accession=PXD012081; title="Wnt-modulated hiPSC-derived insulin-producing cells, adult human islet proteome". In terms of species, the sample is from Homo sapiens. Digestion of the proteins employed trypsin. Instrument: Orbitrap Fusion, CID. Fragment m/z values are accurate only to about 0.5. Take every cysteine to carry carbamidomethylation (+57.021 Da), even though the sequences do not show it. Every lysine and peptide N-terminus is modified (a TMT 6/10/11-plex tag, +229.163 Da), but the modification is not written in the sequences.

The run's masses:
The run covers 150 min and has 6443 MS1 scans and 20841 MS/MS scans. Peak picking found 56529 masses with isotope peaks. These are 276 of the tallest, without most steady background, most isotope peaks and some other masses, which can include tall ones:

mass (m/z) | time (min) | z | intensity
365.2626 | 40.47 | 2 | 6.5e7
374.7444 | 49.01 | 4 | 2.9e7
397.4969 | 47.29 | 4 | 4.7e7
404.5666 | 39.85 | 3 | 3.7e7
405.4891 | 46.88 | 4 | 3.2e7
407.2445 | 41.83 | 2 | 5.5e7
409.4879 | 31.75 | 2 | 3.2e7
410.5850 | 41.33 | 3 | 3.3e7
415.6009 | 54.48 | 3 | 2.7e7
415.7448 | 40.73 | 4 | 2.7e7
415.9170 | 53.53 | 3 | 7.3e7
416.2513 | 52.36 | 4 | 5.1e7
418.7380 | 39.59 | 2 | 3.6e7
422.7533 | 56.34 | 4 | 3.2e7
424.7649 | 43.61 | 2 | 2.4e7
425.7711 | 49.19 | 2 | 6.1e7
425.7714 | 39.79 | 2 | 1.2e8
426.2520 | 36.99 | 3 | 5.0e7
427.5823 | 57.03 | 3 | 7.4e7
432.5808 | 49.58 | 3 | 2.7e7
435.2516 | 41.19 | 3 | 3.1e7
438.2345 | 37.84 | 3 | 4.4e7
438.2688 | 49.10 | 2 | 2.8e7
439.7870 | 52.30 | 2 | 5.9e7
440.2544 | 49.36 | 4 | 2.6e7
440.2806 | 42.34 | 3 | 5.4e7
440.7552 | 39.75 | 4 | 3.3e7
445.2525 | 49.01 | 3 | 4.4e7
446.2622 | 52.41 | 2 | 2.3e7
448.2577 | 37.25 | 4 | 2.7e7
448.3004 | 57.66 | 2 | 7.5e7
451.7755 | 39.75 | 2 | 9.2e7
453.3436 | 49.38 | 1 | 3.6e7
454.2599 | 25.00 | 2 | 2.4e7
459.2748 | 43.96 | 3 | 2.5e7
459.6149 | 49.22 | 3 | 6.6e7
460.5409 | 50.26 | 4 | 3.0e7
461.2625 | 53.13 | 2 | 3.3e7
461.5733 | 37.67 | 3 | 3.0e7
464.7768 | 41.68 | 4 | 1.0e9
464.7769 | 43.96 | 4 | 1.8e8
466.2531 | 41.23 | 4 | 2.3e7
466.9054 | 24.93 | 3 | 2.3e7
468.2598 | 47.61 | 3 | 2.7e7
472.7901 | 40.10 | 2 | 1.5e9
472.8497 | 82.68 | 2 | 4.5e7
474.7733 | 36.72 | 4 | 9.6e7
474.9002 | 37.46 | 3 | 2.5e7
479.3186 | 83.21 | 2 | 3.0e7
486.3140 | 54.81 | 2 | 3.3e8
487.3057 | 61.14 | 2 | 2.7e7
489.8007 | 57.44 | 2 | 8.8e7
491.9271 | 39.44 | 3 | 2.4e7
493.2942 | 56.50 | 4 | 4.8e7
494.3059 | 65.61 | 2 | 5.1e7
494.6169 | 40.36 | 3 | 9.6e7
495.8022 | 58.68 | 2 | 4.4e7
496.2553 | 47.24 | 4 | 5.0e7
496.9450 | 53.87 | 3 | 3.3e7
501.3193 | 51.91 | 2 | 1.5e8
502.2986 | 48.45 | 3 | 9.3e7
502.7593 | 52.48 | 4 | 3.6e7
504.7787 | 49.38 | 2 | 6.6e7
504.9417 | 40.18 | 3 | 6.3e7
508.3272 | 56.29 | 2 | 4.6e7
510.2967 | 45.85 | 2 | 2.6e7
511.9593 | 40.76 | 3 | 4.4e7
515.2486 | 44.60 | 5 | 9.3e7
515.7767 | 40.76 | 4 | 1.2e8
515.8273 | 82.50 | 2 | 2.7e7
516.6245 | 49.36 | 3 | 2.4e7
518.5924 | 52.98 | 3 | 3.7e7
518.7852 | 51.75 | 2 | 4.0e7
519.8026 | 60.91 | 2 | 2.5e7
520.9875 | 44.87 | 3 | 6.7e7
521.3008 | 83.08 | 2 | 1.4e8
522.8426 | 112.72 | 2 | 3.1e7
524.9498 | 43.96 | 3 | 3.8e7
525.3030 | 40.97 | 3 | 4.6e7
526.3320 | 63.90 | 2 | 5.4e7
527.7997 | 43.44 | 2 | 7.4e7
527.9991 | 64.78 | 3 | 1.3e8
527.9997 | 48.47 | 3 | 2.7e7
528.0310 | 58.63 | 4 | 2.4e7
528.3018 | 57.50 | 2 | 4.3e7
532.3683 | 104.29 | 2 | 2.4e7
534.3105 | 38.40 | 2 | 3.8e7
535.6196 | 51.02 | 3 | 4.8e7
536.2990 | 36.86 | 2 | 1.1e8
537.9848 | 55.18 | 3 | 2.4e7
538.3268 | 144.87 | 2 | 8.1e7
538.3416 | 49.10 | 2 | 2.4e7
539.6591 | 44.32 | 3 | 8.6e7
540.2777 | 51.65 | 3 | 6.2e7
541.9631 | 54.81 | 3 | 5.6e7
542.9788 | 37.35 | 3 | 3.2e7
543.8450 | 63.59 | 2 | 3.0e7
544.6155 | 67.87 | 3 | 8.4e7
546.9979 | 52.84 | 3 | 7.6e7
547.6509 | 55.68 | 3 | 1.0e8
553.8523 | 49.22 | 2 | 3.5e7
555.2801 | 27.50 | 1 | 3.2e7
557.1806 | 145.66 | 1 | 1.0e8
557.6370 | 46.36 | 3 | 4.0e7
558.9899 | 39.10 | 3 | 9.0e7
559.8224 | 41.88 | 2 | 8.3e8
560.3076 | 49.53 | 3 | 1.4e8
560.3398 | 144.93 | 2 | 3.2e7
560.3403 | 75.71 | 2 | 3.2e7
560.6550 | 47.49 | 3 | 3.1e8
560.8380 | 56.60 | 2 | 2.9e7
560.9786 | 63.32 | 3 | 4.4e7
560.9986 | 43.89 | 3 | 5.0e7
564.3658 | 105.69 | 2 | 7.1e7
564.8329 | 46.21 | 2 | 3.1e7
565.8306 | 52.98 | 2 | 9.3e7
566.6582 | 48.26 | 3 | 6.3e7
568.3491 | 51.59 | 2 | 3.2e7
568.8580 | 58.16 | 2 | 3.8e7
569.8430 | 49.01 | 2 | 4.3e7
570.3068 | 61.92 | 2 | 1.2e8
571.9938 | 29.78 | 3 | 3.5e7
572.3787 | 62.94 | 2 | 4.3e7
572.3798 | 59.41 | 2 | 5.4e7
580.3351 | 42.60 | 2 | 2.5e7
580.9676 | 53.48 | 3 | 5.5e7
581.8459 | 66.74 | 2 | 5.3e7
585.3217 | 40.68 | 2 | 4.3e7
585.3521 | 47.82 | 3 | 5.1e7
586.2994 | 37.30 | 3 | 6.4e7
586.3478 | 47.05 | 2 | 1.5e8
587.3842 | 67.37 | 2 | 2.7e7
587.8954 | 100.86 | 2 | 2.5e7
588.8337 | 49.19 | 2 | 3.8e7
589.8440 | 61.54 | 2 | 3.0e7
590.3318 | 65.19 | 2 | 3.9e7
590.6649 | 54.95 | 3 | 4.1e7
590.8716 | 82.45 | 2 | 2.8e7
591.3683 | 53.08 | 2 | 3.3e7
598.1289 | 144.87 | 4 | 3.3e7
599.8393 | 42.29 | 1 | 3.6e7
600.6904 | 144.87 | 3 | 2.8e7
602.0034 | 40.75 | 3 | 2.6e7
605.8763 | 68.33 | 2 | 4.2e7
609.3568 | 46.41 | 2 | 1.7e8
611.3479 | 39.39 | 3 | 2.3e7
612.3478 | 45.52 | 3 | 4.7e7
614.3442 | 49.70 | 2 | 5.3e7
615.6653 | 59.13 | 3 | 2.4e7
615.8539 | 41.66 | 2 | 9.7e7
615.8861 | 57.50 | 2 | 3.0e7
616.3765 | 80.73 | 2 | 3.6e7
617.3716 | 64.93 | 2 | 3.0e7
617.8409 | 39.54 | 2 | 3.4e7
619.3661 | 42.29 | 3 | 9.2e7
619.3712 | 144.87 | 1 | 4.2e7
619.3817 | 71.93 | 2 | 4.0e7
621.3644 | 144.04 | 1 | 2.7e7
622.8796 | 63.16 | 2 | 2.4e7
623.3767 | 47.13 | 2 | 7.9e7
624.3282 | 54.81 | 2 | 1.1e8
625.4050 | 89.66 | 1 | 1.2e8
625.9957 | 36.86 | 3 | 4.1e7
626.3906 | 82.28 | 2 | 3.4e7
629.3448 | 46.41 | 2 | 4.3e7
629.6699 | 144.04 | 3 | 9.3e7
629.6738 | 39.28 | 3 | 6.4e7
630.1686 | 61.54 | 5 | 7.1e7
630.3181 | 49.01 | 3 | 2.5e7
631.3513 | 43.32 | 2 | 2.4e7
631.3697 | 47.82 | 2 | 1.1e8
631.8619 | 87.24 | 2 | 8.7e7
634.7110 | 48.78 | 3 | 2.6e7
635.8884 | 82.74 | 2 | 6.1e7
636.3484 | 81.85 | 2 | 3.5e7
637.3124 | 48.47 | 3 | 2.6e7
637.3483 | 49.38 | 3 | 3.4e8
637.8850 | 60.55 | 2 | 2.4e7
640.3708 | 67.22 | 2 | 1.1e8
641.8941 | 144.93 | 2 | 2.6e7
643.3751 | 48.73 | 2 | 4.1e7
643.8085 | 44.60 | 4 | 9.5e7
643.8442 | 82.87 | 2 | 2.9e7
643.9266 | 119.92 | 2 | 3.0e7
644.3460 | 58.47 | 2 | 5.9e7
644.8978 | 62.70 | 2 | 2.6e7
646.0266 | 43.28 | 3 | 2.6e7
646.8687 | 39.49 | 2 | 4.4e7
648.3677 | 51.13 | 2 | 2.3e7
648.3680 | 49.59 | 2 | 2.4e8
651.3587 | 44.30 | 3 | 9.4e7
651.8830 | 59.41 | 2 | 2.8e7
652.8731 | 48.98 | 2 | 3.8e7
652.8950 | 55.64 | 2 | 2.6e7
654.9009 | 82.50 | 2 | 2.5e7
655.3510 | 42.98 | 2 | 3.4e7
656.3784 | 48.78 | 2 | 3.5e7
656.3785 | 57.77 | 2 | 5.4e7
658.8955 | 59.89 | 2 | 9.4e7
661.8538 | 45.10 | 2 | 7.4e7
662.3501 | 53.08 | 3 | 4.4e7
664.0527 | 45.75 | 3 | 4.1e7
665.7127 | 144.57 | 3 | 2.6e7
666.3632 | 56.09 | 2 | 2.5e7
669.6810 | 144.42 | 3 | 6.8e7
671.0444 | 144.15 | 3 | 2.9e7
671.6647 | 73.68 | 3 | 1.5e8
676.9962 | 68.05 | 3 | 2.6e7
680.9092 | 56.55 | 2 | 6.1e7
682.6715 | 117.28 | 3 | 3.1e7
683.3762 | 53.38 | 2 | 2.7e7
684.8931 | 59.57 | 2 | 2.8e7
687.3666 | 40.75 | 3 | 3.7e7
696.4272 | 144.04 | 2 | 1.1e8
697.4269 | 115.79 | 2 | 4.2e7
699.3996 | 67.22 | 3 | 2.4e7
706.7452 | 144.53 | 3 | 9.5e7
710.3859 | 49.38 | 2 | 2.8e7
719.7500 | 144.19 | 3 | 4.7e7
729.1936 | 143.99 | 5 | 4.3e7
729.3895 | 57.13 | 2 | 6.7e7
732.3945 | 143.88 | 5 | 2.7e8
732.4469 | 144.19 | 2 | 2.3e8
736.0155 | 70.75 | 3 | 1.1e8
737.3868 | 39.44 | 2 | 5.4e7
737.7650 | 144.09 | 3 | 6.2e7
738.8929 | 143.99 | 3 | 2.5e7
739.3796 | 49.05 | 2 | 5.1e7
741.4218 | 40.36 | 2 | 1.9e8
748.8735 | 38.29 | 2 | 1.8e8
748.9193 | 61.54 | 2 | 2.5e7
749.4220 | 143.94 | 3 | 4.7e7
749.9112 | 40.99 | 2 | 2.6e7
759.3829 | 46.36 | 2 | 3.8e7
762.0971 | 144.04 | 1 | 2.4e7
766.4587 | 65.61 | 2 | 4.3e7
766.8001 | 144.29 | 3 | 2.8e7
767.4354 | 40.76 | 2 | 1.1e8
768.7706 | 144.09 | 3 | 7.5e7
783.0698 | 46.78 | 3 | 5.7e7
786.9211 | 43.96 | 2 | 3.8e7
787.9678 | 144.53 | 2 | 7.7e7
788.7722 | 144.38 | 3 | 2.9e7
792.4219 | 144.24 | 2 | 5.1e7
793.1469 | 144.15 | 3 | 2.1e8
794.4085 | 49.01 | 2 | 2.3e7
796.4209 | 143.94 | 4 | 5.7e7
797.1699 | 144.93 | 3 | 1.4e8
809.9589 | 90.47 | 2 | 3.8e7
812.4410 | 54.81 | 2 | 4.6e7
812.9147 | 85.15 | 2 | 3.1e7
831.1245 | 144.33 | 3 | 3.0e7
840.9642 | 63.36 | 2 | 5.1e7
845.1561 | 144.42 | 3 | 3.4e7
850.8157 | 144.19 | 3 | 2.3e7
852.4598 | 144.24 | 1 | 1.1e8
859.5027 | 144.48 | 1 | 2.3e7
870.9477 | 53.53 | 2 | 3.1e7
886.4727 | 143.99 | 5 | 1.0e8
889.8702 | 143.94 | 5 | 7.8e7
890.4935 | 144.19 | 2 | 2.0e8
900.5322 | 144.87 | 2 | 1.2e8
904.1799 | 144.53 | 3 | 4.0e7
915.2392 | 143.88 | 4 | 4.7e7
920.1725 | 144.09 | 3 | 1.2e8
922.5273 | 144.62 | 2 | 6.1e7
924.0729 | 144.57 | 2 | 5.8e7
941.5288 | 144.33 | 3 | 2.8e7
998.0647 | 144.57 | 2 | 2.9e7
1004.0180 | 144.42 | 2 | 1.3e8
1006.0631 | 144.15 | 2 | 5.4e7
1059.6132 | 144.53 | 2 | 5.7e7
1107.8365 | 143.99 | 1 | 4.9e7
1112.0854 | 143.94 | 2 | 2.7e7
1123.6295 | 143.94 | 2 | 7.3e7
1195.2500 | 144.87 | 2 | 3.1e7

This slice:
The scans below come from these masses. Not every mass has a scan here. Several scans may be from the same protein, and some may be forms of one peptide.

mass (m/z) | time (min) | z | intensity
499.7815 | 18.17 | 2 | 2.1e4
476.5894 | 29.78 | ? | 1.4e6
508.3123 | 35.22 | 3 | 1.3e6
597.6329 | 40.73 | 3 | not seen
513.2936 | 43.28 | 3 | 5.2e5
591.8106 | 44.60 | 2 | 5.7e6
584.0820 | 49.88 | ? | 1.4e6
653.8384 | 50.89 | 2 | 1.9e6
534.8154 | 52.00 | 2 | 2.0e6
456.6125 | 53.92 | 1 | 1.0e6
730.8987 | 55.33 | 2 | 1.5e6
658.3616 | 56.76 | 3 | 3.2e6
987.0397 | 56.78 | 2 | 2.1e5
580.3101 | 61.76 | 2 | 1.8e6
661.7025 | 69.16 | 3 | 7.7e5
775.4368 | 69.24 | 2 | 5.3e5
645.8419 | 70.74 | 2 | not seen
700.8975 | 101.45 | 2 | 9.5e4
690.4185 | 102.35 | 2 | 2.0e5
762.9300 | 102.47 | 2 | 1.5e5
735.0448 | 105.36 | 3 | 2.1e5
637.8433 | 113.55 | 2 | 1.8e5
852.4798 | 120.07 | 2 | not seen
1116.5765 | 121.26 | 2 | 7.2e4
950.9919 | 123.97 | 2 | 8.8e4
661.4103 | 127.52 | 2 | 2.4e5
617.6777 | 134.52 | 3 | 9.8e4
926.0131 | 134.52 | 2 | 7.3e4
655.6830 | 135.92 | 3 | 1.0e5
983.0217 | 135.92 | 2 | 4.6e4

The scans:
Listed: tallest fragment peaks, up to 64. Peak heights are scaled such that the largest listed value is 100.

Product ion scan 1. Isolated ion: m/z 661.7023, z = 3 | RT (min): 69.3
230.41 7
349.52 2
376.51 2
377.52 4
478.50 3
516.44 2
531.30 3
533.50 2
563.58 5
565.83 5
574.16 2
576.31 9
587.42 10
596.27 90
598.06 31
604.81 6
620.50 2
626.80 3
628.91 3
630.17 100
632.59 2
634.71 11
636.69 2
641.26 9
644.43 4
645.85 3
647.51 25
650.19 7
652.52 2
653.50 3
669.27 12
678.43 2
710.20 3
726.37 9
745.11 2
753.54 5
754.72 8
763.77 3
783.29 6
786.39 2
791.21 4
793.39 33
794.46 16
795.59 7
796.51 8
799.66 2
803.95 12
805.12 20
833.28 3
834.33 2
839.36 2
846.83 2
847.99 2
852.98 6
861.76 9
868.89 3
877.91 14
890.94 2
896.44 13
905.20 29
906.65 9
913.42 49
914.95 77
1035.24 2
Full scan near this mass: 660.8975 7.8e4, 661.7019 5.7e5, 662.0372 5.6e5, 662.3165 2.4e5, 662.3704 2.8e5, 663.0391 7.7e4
Proposed sequence: FTSLDKGENGTLSR (prob. 99%)
Source protein: Calcineurin B homologous protein 1 (CHP1, Q99653)
Fragment annotation: 576.31 (b6++), 596.27 (y9++), 647.51 (y6), 653.50 (y10++), 669.27 (b8++), 678.43 (b4), 726.37 (b9++), 753.54 (y12++), 793.39 (b5), 794.46 (b5 isotope), 803.95 (y13++), 805.12 (b11++), 833.28 (y8), 834.33 (y8 isotope), 861.76 (b12++), 896.44 (b13-NH3++ or b13-H2O++), 905.20 (b13++)

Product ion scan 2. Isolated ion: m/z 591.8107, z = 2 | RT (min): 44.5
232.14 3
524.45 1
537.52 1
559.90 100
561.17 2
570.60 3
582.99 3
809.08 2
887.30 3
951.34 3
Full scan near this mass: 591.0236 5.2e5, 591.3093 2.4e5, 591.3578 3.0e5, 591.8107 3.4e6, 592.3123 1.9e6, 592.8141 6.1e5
Proposed sequence: M[Oxidation]NALFEGR (prob. 60%)
Source protein: Pinin (PNN, Q9H307), if the peptide is right
Fragment annotation: 232.14 (y2), 582.99 (p-H2O++), 951.34 (b6)

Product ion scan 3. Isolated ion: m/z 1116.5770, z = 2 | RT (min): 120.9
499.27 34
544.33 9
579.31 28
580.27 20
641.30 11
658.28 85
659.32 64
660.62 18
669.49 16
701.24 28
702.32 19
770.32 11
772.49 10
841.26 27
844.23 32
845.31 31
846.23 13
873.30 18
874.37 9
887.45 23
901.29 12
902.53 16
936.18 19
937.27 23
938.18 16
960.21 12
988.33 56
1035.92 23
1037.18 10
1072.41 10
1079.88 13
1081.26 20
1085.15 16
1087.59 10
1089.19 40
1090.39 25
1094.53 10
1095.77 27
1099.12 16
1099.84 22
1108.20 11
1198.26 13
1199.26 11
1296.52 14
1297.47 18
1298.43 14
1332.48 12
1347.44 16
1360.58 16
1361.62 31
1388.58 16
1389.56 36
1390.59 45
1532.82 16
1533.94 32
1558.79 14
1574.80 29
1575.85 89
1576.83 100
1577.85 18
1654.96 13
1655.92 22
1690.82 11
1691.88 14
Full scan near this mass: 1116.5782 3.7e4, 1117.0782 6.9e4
Proposed sequence: SLLDGEGPQAVGGQDVAFSR (prob. 90%)
Source protein: SH3 and PX domain-containing protein 2B (SH3PXD2B, A1X283)
Fragment annotation: 579.31 (y5), 658.28 (b4), 844.23 (b6), 901.29 (b7), 1296.52 (b11), 1388.58 (y14), 1574.80 (y16)

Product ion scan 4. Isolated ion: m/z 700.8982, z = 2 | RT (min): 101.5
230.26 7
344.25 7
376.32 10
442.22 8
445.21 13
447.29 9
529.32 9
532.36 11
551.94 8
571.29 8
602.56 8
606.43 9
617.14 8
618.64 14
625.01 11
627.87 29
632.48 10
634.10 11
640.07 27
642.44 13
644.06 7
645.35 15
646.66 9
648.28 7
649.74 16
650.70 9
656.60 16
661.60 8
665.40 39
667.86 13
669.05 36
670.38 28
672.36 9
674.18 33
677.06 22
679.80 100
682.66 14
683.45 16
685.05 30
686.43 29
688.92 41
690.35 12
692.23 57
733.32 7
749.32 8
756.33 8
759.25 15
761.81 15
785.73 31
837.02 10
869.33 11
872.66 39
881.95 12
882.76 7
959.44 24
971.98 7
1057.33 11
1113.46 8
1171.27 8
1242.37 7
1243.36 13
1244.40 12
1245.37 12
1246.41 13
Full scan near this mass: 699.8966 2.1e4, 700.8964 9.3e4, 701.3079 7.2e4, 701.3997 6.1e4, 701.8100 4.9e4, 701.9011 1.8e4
Proposed sequence: NGMLNISPIGR (prob. 99%)
Source protein: Phosphomannomutase 1 (PMM1, Q92871)
Fragment annotation: 344.25 (b1), 442.22 (y4), 529.32 (y5), 532.36 (b3), 617.14 (a4), 642.44 (y6), 645.35 (b4), 692.23 (p-H2O++), 756.33 (y7), 759.25 (b5), 869.33 (y8), 872.66 (b6), 959.44 (b7), 1057.33 (y10)

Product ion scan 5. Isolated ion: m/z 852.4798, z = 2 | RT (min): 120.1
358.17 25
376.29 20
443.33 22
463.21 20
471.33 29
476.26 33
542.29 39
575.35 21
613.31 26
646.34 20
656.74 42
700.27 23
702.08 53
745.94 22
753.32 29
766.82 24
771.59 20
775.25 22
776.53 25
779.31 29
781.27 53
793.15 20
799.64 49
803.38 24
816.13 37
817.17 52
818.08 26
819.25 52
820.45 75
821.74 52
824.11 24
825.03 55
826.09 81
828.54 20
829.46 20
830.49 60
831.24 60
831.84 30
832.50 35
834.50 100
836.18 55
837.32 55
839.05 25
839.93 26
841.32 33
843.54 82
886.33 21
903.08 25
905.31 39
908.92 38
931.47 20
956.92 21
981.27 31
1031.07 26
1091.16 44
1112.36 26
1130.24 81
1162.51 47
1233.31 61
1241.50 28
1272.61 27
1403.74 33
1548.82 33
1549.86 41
Proposed sequence: AGIAASVSILENSSR (prob. 99%)
Source protein: Zinc finger protein 516 (ZNF516, Q92618)
Fragment annotation: 358.17 (b2), 443.33 (a3), 463.21 (y4), 471.33 (b3), 542.29 (b4), 613.31 (b5), 700.27 (b6), 843.54 (p-H2O++), 886.33 (b8), 905.31 (y8), 1112.36 (b10), 1162.51 (y11), 1233.31 (y12), 1241.50 (b11), 1403.74 (y14)

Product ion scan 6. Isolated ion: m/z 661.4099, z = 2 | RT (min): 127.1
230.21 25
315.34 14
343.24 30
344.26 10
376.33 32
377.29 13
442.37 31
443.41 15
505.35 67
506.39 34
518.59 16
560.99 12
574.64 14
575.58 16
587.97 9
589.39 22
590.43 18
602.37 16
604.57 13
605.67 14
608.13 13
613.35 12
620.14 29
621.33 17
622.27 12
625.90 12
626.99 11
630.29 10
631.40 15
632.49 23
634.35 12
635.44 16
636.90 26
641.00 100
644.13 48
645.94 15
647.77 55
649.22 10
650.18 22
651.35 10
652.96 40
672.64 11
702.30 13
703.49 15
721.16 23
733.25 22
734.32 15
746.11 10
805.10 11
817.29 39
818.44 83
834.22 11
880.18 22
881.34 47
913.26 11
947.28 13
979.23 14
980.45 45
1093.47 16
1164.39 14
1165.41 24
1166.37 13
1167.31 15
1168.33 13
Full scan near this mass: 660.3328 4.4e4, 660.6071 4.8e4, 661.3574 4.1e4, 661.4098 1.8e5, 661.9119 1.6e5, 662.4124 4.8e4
Proposed sequence: LVFIDEK (prob. 99%)
Source protein: WD repeat-containing protein 19 (WDR19, Q8NEZ3)
Fragment annotation: 315.34 (a1), 343.24 (b1), 376.33 (y1), 442.37 (b2), 505.35 (y2), 589.39 (b3), 602.37 (y3-H2O), 620.14 (y3), 702.30 (b4), 733.25 (y4), 817.29 (b5)

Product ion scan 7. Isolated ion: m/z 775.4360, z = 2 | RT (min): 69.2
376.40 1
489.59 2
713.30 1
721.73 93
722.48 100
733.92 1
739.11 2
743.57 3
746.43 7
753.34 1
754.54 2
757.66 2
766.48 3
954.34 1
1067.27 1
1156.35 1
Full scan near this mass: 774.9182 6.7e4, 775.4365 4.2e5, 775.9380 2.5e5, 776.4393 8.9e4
Proposed sequence: unknown

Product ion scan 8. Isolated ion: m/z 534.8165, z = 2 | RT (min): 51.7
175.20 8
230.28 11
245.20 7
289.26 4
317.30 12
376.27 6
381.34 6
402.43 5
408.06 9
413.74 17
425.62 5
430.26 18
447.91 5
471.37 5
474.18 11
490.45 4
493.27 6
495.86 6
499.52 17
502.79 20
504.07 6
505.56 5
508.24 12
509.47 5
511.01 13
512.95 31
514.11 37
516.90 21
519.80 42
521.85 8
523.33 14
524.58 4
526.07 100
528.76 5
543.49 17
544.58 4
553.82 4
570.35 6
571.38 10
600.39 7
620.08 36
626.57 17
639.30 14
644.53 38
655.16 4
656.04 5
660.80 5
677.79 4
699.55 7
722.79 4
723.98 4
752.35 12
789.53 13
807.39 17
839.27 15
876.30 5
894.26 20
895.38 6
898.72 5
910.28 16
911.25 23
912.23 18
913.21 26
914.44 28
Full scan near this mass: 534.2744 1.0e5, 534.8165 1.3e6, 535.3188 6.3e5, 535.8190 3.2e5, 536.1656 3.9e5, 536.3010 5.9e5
Proposed sequence: SILTYSR (prob. 99%)
Source protein: Phosphoinositide 3-kinase regulatory subunit 4 (PIK3R4, Q99570)
Fragment annotation: 175.20 (y1), 245.20 (y2-NH3), 289.26 (a1), 317.30 (b1), 408.06 (y3-NH3), 430.26 (b2), 508.24 (y4-H2O), 543.49 (b3), 544.58 (b3 isotope), 639.30 (y5), 644.53 (b4), 752.35 (y6), 789.53 (b5-H2O), 807.39 (b5)

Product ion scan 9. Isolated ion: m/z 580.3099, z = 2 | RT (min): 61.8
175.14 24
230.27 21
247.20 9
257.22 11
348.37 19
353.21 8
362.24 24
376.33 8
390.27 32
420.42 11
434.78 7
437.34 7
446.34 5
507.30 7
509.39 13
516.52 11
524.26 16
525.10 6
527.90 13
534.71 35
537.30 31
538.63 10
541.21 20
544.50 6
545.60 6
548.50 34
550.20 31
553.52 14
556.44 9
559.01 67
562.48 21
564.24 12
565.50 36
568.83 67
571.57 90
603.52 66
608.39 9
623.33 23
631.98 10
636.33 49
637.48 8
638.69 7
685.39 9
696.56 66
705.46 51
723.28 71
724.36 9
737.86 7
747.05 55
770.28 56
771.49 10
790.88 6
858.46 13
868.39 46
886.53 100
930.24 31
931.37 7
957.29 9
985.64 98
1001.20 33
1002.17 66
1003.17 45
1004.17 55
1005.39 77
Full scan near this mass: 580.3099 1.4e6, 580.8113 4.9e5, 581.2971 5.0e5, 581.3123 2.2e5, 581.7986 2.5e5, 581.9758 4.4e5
Proposed sequence: CFVSYVR (prob. 99%)
Source protein: Probable ATP-dependent RNA helicase DDX10 (DDX10, Q13206)
Fragment annotation: 175.14 (y1), 257.22 (y2-NH3), 362.24 (a1), 390.27 (b1), 437.34 (y3), 507.30 (y4-NH3), 509.39 (a2), 524.26 (y4), 525.10 (y4 isotope), 537.30 (b2), 571.57 (p-H2O++), 608.39 (a3), 623.33 (y5), 636.33 (b3), 637.48 (b3 isotope), 723.28 (b4), 724.36 (b4 isotope), 770.28 (y6), 858.46 (a5), 886.53 (b5), 985.64 (b6)

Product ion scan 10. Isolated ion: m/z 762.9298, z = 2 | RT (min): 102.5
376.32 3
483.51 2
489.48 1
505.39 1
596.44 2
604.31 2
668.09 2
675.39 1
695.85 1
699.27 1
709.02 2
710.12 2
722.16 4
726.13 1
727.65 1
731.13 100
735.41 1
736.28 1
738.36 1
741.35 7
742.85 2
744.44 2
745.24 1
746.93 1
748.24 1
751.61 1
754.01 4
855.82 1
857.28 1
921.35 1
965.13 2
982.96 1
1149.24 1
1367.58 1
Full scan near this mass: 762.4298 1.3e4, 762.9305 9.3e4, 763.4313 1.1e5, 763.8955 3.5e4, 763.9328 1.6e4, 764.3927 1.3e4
Proposed sequence: MNEATM[Oxidation]LLK (prob. 90%)
Source protein: Rho GTPase-activating protein 28 (ARHGAP28, Q9P2N2)
Fragment annotation: 376.32 (y1), 754.01 (p-H2O++)

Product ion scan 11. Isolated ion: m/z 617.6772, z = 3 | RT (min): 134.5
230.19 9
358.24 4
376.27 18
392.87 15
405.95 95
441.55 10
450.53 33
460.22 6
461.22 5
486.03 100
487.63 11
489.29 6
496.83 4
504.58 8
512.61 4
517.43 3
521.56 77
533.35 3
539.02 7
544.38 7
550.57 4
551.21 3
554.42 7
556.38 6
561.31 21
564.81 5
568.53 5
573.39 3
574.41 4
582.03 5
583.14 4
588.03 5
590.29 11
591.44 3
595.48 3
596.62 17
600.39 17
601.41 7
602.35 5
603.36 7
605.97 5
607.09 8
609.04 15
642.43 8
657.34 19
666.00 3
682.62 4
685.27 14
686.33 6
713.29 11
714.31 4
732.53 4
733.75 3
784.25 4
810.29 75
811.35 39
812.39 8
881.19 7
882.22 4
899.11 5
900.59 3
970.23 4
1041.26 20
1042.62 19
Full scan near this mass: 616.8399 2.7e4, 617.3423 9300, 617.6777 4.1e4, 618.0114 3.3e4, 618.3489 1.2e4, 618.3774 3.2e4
Proposed sequence: LNVEVDAAPPVDLNR (prob. 99%)
Source protein: Keratin, type I cuticular Ha5 (KRT35, Q92764) (or a close relative), a common contaminant
Fragment annotation: 392.87 (b5++), 405.95 (y7++), 441.55 (y8++), 486.03 (b7++), 521.56 (b8++), 556.38 (b3), 657.34 (a4), 685.27 (b4), 686.33 (b4 isotope), 713.29 (y6), 714.31 (y6 isotope), 784.25 (b5), 810.29 (y7), 811.35 (y7 isotope), 1041.26 (b8)

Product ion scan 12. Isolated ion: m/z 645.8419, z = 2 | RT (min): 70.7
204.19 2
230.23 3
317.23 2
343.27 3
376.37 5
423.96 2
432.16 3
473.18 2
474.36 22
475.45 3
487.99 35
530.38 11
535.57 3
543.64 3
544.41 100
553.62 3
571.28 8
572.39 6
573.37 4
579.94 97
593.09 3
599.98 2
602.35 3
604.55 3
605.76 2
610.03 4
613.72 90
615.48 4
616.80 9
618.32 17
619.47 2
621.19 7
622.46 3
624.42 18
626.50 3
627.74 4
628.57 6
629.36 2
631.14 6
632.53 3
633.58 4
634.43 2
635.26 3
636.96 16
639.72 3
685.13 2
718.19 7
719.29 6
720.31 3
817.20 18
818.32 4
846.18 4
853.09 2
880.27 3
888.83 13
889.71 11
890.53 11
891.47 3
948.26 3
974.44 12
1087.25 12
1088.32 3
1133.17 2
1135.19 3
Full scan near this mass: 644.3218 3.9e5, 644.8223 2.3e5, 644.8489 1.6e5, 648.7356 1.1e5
Proposed sequence: LMPM[Oxidation]QQIAN (prob. 90%)
Source protein: Succinyl-CoA:3-ketoacid coenzyme A transferase 1, mitochondrial (OXCT1, P55809)
Fragment annotation: 204.19 (y2), 317.23 (y3), 343.27 (b1), 474.36 (b2), 475.45 (b2 isotope), 571.28 (b3), 636.96 (p-H2O++), 718.19 (b4), 817.20 (y7), 818.32 (y7 isotope), 948.26 (y8), 974.44 (b6), 1087.25 (b7), 1088.32 (b7 isotope)

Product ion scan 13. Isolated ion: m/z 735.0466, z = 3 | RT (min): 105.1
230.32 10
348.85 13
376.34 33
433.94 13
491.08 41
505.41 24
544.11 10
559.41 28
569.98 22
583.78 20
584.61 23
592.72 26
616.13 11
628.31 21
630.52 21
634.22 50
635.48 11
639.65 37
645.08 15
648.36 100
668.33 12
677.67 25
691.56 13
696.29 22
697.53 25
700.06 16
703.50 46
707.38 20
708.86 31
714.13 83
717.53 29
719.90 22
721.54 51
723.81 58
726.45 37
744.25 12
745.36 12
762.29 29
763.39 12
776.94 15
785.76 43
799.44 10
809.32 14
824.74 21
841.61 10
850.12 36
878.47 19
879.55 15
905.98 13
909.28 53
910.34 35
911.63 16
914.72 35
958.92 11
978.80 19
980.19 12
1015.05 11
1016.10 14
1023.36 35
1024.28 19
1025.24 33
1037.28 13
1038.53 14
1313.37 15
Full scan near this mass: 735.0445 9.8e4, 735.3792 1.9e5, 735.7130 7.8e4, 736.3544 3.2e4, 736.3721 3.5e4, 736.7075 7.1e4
Proposed sequence: DVDHLGNWQFQEEK (prob. 99%)
Source protein: Ubiquitin carboxyl-terminal hydrolase 40 (USP40, Q9NVE5)
Fragment annotation: 348.85 (b4++), 376.34 (y1), 433.94 (b6++), 491.08 (b7++), 505.41 (y2), 559.41 (b3), 583.78 (b8++), 634.22 (y3), 668.33 (a4), 696.29 (b4), 721.54 (b10++), 745.36 (y4-NH3 or y10-H2O++), 762.29 (y4), 763.39 (y4 isotope), 785.76 (b11++), 809.32 (b5), 850.12 (b12++), 909.28 (y5), 910.34 (y5 isotope), 914.72 (b13++), 1037.28 (y6)

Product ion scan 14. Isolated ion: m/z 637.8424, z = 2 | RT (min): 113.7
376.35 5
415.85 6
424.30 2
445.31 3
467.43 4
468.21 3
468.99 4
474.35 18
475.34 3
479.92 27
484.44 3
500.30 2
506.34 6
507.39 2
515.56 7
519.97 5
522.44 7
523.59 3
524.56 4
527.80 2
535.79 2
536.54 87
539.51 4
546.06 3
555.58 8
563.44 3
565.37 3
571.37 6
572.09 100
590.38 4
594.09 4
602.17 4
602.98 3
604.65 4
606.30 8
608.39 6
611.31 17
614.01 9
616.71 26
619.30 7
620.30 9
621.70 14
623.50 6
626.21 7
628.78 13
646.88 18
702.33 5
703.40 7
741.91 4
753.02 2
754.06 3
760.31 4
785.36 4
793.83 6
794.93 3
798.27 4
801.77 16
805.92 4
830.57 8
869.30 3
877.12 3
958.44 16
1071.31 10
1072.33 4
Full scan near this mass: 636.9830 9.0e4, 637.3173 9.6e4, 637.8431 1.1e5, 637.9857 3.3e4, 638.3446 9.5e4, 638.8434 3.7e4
Compared with scan 12, the neutral mass is about 16.00 Da lighter. Shared peaks include scan 12's b2 and b3. Shifted by that mass: scan 12's b4 to 702.33, b6 to 958.44.
Proposed sequence: LMPMQQIAN (prob. 90%)
Source protein: Succinyl-CoA:3-ketoacid coenzyme A transferase 1, mitochondrial (OXCT1, P55809)
Fragment annotation: 445.31 (y4), 474.35 (b2), 475.34 (b2 isotope), 571.37 (b3), 628.78 (p-H2O++), 702.33 (b4), 830.57 (b5), 958.44 (b6)

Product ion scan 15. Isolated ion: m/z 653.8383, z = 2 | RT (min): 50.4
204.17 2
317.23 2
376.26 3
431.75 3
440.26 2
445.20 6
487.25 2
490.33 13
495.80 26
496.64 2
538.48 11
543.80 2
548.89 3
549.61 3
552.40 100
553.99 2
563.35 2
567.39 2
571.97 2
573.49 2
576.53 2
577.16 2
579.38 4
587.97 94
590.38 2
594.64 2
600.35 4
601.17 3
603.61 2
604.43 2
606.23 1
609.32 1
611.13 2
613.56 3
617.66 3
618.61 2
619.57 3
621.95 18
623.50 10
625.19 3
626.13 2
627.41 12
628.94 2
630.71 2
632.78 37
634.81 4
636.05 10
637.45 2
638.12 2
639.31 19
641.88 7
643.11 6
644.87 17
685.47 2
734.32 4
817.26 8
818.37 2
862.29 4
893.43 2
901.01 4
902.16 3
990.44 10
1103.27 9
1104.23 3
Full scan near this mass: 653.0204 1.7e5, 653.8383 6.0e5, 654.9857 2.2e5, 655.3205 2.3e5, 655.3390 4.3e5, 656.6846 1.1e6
Compared with scan 12, this peptide measures about 15.99 Da heavier. The peaks in common include that scan's y3 and y7. Shifted by that mass: scan 12's b2 to 490.33, b4 to 734.32, b6 to 990.44, b7 to 1103.27.
Proposed sequence: LM[Oxidation]PM[Oxidation]QQIAN (prob. 90%)
Source protein: Succinyl-CoA:3-ketoacid coenzyme A transferase 1, mitochondrial (OXCT1, P55809)
Fragment annotation: 317.23 (y3), 445.20 (y4), 490.33 (b2), 644.87 (p-H2O++), 734.32 (b4), 817.26 (y7), 818.37 (y7 isotope), 862.29 (b5), 990.44 (b6), 1103.27 (b7), 1104.23 (b7 isotope)

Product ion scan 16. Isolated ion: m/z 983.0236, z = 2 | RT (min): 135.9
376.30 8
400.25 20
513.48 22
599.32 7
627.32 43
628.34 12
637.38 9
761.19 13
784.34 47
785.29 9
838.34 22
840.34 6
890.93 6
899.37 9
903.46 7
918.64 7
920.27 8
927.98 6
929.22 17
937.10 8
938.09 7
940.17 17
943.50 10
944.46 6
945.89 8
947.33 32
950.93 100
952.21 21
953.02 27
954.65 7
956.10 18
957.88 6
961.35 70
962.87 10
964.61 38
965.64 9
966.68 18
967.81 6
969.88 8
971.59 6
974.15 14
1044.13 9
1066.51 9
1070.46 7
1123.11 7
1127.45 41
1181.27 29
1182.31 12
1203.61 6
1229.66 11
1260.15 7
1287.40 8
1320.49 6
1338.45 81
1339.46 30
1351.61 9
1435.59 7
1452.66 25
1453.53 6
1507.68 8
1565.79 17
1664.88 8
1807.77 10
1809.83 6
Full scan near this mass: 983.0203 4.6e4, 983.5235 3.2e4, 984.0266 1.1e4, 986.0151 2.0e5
Proposed sequence: AVLNPNPMDFCTK (prob. 99%)
Source protein: Probable helicase senataxin (SETX, Q7Z333)
Fragment annotation: 376.30 (y1), 400.25 (b2), 513.48 (b3), 599.32 (a4), 627.32 (b4), 628.34 (b4 isotope), 637.38 (y3), 784.34 (y4), 785.29 (y4 isotope), 838.34 (b6), 899.37 (y5), 918.64 (b7-NH3), 974.15 (p-H2O++), 1066.51 (b8), 1127.45 (y7), 1320.49 (y9-H2O), 1338.45 (y9), 1339.46 (y9 isotope), 1435.59 (y10-NH3), 1452.66 (y10), 1453.53 (y10 isotope), 1565.79 (y11), 1664.88 (y12)

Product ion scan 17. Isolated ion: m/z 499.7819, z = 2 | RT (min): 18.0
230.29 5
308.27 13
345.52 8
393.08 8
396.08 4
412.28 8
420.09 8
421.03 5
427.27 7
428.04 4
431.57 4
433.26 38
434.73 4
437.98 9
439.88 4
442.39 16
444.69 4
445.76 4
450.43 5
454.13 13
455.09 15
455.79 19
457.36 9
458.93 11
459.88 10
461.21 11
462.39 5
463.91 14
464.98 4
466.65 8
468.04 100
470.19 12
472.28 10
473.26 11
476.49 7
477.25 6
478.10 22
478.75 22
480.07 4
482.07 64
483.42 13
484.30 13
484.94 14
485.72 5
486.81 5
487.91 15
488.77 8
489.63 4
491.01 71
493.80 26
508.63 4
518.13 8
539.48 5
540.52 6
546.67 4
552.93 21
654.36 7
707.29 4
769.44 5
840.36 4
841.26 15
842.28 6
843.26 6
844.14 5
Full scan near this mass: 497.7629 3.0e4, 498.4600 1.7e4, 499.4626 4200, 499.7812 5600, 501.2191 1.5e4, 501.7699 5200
Proposed sequence: no confident match

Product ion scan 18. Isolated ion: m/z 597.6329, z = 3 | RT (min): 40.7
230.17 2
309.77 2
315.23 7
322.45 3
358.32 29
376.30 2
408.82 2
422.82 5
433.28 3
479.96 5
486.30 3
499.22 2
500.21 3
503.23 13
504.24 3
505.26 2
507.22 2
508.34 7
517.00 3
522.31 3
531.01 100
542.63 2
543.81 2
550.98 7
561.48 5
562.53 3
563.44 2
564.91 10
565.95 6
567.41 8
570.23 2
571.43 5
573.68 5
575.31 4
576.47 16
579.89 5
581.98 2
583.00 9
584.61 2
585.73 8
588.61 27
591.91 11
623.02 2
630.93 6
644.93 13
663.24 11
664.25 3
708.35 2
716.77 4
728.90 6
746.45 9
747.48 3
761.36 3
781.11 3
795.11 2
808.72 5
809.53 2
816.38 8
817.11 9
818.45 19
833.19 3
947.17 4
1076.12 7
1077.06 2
Proposed sequence: IRTDENGLCPACR (prob. 99%)
Source protein: CCR4-NOT transcription complex subunit 4 (CNOT4, O95628)
Fragment annotation: 315.23 (a1), 358.32 (b4++), 479.96 (b6++), 503.23 (y4), 504.24 (y4 isotope), 508.34 (b7++), 564.91 (b8++), 591.91 (p-H2O+++), 644.93 (b9++), 663.24 (y5), 664.25 (y5 isotope), 728.90 (b11++), 816.38 (a5 or y7-NH3)

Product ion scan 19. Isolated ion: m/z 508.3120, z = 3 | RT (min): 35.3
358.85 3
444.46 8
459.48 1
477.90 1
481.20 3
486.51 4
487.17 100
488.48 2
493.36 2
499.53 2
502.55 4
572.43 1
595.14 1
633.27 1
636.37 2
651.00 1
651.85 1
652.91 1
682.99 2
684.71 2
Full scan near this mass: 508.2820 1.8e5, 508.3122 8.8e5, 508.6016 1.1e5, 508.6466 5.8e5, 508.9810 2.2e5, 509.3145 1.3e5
Proposed sequence: KQGDLM[Oxidation]K (prob. 60%)
Source protein: Catenin alpha-1 (CTNNA1, P35221), if the peptide is right
Fragment annotation: 444.46 (b4++), 502.55 (p-H2O+++)

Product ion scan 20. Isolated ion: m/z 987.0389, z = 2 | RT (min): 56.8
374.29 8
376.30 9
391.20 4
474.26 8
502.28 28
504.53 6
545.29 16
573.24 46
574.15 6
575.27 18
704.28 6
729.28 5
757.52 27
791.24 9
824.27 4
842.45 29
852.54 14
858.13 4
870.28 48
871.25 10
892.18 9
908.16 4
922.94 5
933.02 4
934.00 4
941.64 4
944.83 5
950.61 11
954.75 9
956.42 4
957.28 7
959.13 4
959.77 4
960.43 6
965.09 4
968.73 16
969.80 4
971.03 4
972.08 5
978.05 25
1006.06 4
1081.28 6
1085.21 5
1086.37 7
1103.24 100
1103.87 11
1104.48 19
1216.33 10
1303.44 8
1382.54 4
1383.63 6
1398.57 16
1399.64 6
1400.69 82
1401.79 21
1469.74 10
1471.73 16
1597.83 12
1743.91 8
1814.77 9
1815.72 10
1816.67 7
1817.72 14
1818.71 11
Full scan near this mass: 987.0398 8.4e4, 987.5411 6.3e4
Proposed sequence: GSQAPSLPNTSEAQK (prob. 99%)
Source protein: Probable ATP-dependent RNA helicase DDX10 (DDX10, Q13206)
Fragment annotation: 374.29 (b2), 376.30 (y1), 474.26 (a3), 502.28 (b3), 545.29 (a4), 573.24 (b4), 574.15 (b4 isotope), 575.27 (y3), 704.28 (y4), 729.28 (a6), 757.52 (b6), 791.24 (y5), 842.45 (a7), 852.54 (b7-H2O), 870.28 (b7), 871.25 (b7 isotope), 892.18 (y6), 950.61 (b8-NH3), 978.05 (p-H2O++), 1086.37 (y8-NH3), 1103.24 (y8), 1216.33 (y9), 1303.44 (y10), 1382.54 (y11-H2O), 1383.63 (y11-NH3), 1398.57 (b12), 1399.64 (b12 isotope), 1400.69 (y11), 1401.79 (y11 isotope), 1469.74 (b13), 1471.73 (y12), 1597.83 (b14)

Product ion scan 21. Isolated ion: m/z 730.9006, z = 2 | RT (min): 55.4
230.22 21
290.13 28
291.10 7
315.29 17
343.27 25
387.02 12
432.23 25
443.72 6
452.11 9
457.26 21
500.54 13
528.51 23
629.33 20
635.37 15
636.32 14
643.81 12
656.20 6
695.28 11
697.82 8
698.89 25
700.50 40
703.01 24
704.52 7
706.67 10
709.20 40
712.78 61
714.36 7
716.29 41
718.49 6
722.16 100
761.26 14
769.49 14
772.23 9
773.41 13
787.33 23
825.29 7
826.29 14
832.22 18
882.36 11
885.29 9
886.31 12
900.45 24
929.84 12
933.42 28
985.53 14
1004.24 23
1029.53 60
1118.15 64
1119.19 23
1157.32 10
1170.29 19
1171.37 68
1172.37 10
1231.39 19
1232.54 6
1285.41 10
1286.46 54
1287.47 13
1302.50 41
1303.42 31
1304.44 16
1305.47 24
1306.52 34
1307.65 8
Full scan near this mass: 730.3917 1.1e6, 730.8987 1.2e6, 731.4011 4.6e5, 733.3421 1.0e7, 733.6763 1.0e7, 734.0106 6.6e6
Proposed sequence: LNATASLEQER (prob. 99%)
Source protein: Wolframin (WFS1, O76024)
Fragment annotation: 315.29 (a1), 343.27 (b1), 432.23 (y3), 457.26 (b2), 528.51 (b3), 629.33 (b4), 656.20 (y5-H2O), 700.50 (b5), 722.16 (p-H2O++), 761.26 (y6), 769.49 (b6-H2O), 787.33 (b6), 832.22 (y7), 882.36 (b7-H2O), 900.45 (b7), 933.42 (y8), 1004.24 (y9), 1029.53 (b8), 1118.15 (y10), 1119.19 (y10 isotope), 1286.46 (b10), 1287.47 (b10 isotope)

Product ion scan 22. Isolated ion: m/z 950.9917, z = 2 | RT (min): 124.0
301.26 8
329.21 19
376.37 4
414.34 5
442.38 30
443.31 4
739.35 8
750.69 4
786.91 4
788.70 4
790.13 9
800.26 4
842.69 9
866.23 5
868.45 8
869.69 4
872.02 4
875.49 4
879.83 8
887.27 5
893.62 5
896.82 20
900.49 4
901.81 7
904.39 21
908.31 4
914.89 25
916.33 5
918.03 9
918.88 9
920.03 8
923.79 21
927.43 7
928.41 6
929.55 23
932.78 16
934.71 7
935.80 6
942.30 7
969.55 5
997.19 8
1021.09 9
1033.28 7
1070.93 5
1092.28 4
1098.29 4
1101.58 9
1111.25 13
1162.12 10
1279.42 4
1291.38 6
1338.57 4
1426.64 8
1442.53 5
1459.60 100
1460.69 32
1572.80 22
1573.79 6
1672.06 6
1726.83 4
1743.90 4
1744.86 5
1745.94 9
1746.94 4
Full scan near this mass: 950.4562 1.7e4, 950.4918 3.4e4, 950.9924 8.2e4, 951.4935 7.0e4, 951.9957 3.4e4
Proposed sequence: VIPAEEENPAFWNR (prob. 99%)
Source protein: Intestinal-type alkaline phosphatase (ALPI, P09923)
Fragment annotation: 301.26 (a1), 329.21 (b1), 414.34 (a2), 442.38 (b2), 443.31 (b2 isotope), 739.35 (b5), 786.91 (y13++), 790.13 (y6), 868.45 (b6), 887.27 (y7-NH3), 904.39 (y7), 969.55 (a7), 997.19 (b7), 1033.28 (y8), 1111.25 (b8), 1279.42 (b10), 1291.38 (y10), 1426.64 (b11), 1442.53 (y12-NH3), 1459.60 (y12), 1460.69 (y12 isotope), 1572.80 (y13), 1573.79 (y13 isotope), 1726.83 (b13)

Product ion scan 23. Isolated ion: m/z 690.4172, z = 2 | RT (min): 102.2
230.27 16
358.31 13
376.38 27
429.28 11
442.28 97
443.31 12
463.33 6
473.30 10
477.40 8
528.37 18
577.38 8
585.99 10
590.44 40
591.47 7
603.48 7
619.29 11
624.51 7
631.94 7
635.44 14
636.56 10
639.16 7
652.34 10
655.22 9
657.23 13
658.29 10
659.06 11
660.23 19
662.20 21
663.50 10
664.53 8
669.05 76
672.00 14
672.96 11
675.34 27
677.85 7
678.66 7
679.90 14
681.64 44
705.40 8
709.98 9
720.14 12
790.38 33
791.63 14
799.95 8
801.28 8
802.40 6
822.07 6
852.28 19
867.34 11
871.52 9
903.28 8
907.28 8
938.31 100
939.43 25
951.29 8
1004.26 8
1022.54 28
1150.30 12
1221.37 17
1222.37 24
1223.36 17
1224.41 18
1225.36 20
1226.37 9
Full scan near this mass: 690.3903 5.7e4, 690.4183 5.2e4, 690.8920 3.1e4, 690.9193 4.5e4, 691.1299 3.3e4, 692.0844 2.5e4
Proposed sequence: QAVFDLTK (prob. 99%)
Source protein: Centrosome-associated protein 350 (CEP350, Q5VT06)
Fragment annotation: 358.31 (b1), 376.38 (y1), 429.28 (b2), 477.40 (y2), 528.37 (b3), 590.44 (y3), 591.47 (y3 isotope), 675.34 (b4), 681.64 (p-H2O++), 705.40 (y4), 790.38 (b5), 852.28 (y5), 903.28 (b6), 1022.54 (y7)

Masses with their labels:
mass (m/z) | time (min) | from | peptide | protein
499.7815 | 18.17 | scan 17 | unlabelled | -
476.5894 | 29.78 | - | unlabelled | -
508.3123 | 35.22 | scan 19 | KQGDLM[Oxidation]K (uncertain) | CTNNA1, if the peptide is right
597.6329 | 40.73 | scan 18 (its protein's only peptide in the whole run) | IRTDENGLCPACR | CNOT4 (rests on one peptide)
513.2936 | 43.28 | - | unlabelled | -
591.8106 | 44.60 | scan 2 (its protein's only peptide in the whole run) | M[Oxidation]NALFEGR (uncertain) | PNN, if the peptide is right (rests on one peptide)
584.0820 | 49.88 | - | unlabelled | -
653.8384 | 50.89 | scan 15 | LM[Oxidation]PM[Oxidation]QQIAN | OXCT1
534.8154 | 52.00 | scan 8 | SILTYSR | PIK3R4
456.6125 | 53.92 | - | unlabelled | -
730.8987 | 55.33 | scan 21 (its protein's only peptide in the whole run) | LNATASLEQER | WFS1 (rests on one peptide)
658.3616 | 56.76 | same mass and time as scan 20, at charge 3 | GSQAPSLPNTSEAQK | DDX10
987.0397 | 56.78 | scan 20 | GSQAPSLPNTSEAQK | DDX10
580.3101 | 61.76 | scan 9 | CFVSYVR | DDX10
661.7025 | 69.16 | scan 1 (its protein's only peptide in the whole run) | FTSLDKGENGTLSR | CHP1 (rests on one peptide)
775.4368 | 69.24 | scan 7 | unlabelled | -
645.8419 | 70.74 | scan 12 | LMPM[Oxidation]QQIAN | OXCT1
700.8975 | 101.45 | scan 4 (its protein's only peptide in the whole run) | NGMLNISPIGR | PMM1 (rests on one peptide)
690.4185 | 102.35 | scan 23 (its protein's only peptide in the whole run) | QAVFDLTK | CEP350 (rests on one peptide)
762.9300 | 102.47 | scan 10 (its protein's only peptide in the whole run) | MNEATM[Oxidation]LLK | ARHGAP28 (rests on one peptide)
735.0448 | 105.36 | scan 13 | DVDHLGNWQFQEEK | USP40
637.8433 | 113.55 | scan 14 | LMPMQQIAN | OXCT1
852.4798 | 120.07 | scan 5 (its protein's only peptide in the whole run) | AGIAASVSILENSSR | ZNF516 (rests on one peptide)
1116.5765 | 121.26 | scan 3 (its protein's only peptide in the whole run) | SLLDGEGPQAVGGQDVAFSR | SH3PXD2B (rests on one peptide)
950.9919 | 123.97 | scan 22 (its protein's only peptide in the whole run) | VIPAEEENPAFWNR | ALPI (rests on one peptide)
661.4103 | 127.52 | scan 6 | LVFIDEK | WDR19
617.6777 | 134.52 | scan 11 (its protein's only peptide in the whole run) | LNVEVDAAPPVDLNR | KRT35 (or a close relative), a contaminant (rests on one peptide)
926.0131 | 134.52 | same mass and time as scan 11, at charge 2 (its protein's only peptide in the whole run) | LNVEVDAAPPVDLNR | KRT35 (or a close relative), a contaminant (rests on one peptide)
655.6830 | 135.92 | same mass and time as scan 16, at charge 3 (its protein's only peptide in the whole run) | AVLNPNPMDFCTK | SETX (rests on one peptide)
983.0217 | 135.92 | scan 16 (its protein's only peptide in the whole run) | AVLNPNPMDFCTK | SETX (rests on one peptide)

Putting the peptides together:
- Scans 9 and 20: 2 peptides of Probable ATP-dependent RNA helicase DDX10 (DDX10, Q13206). These scans cover residues 471-477 and 601-615 of its 875 residues.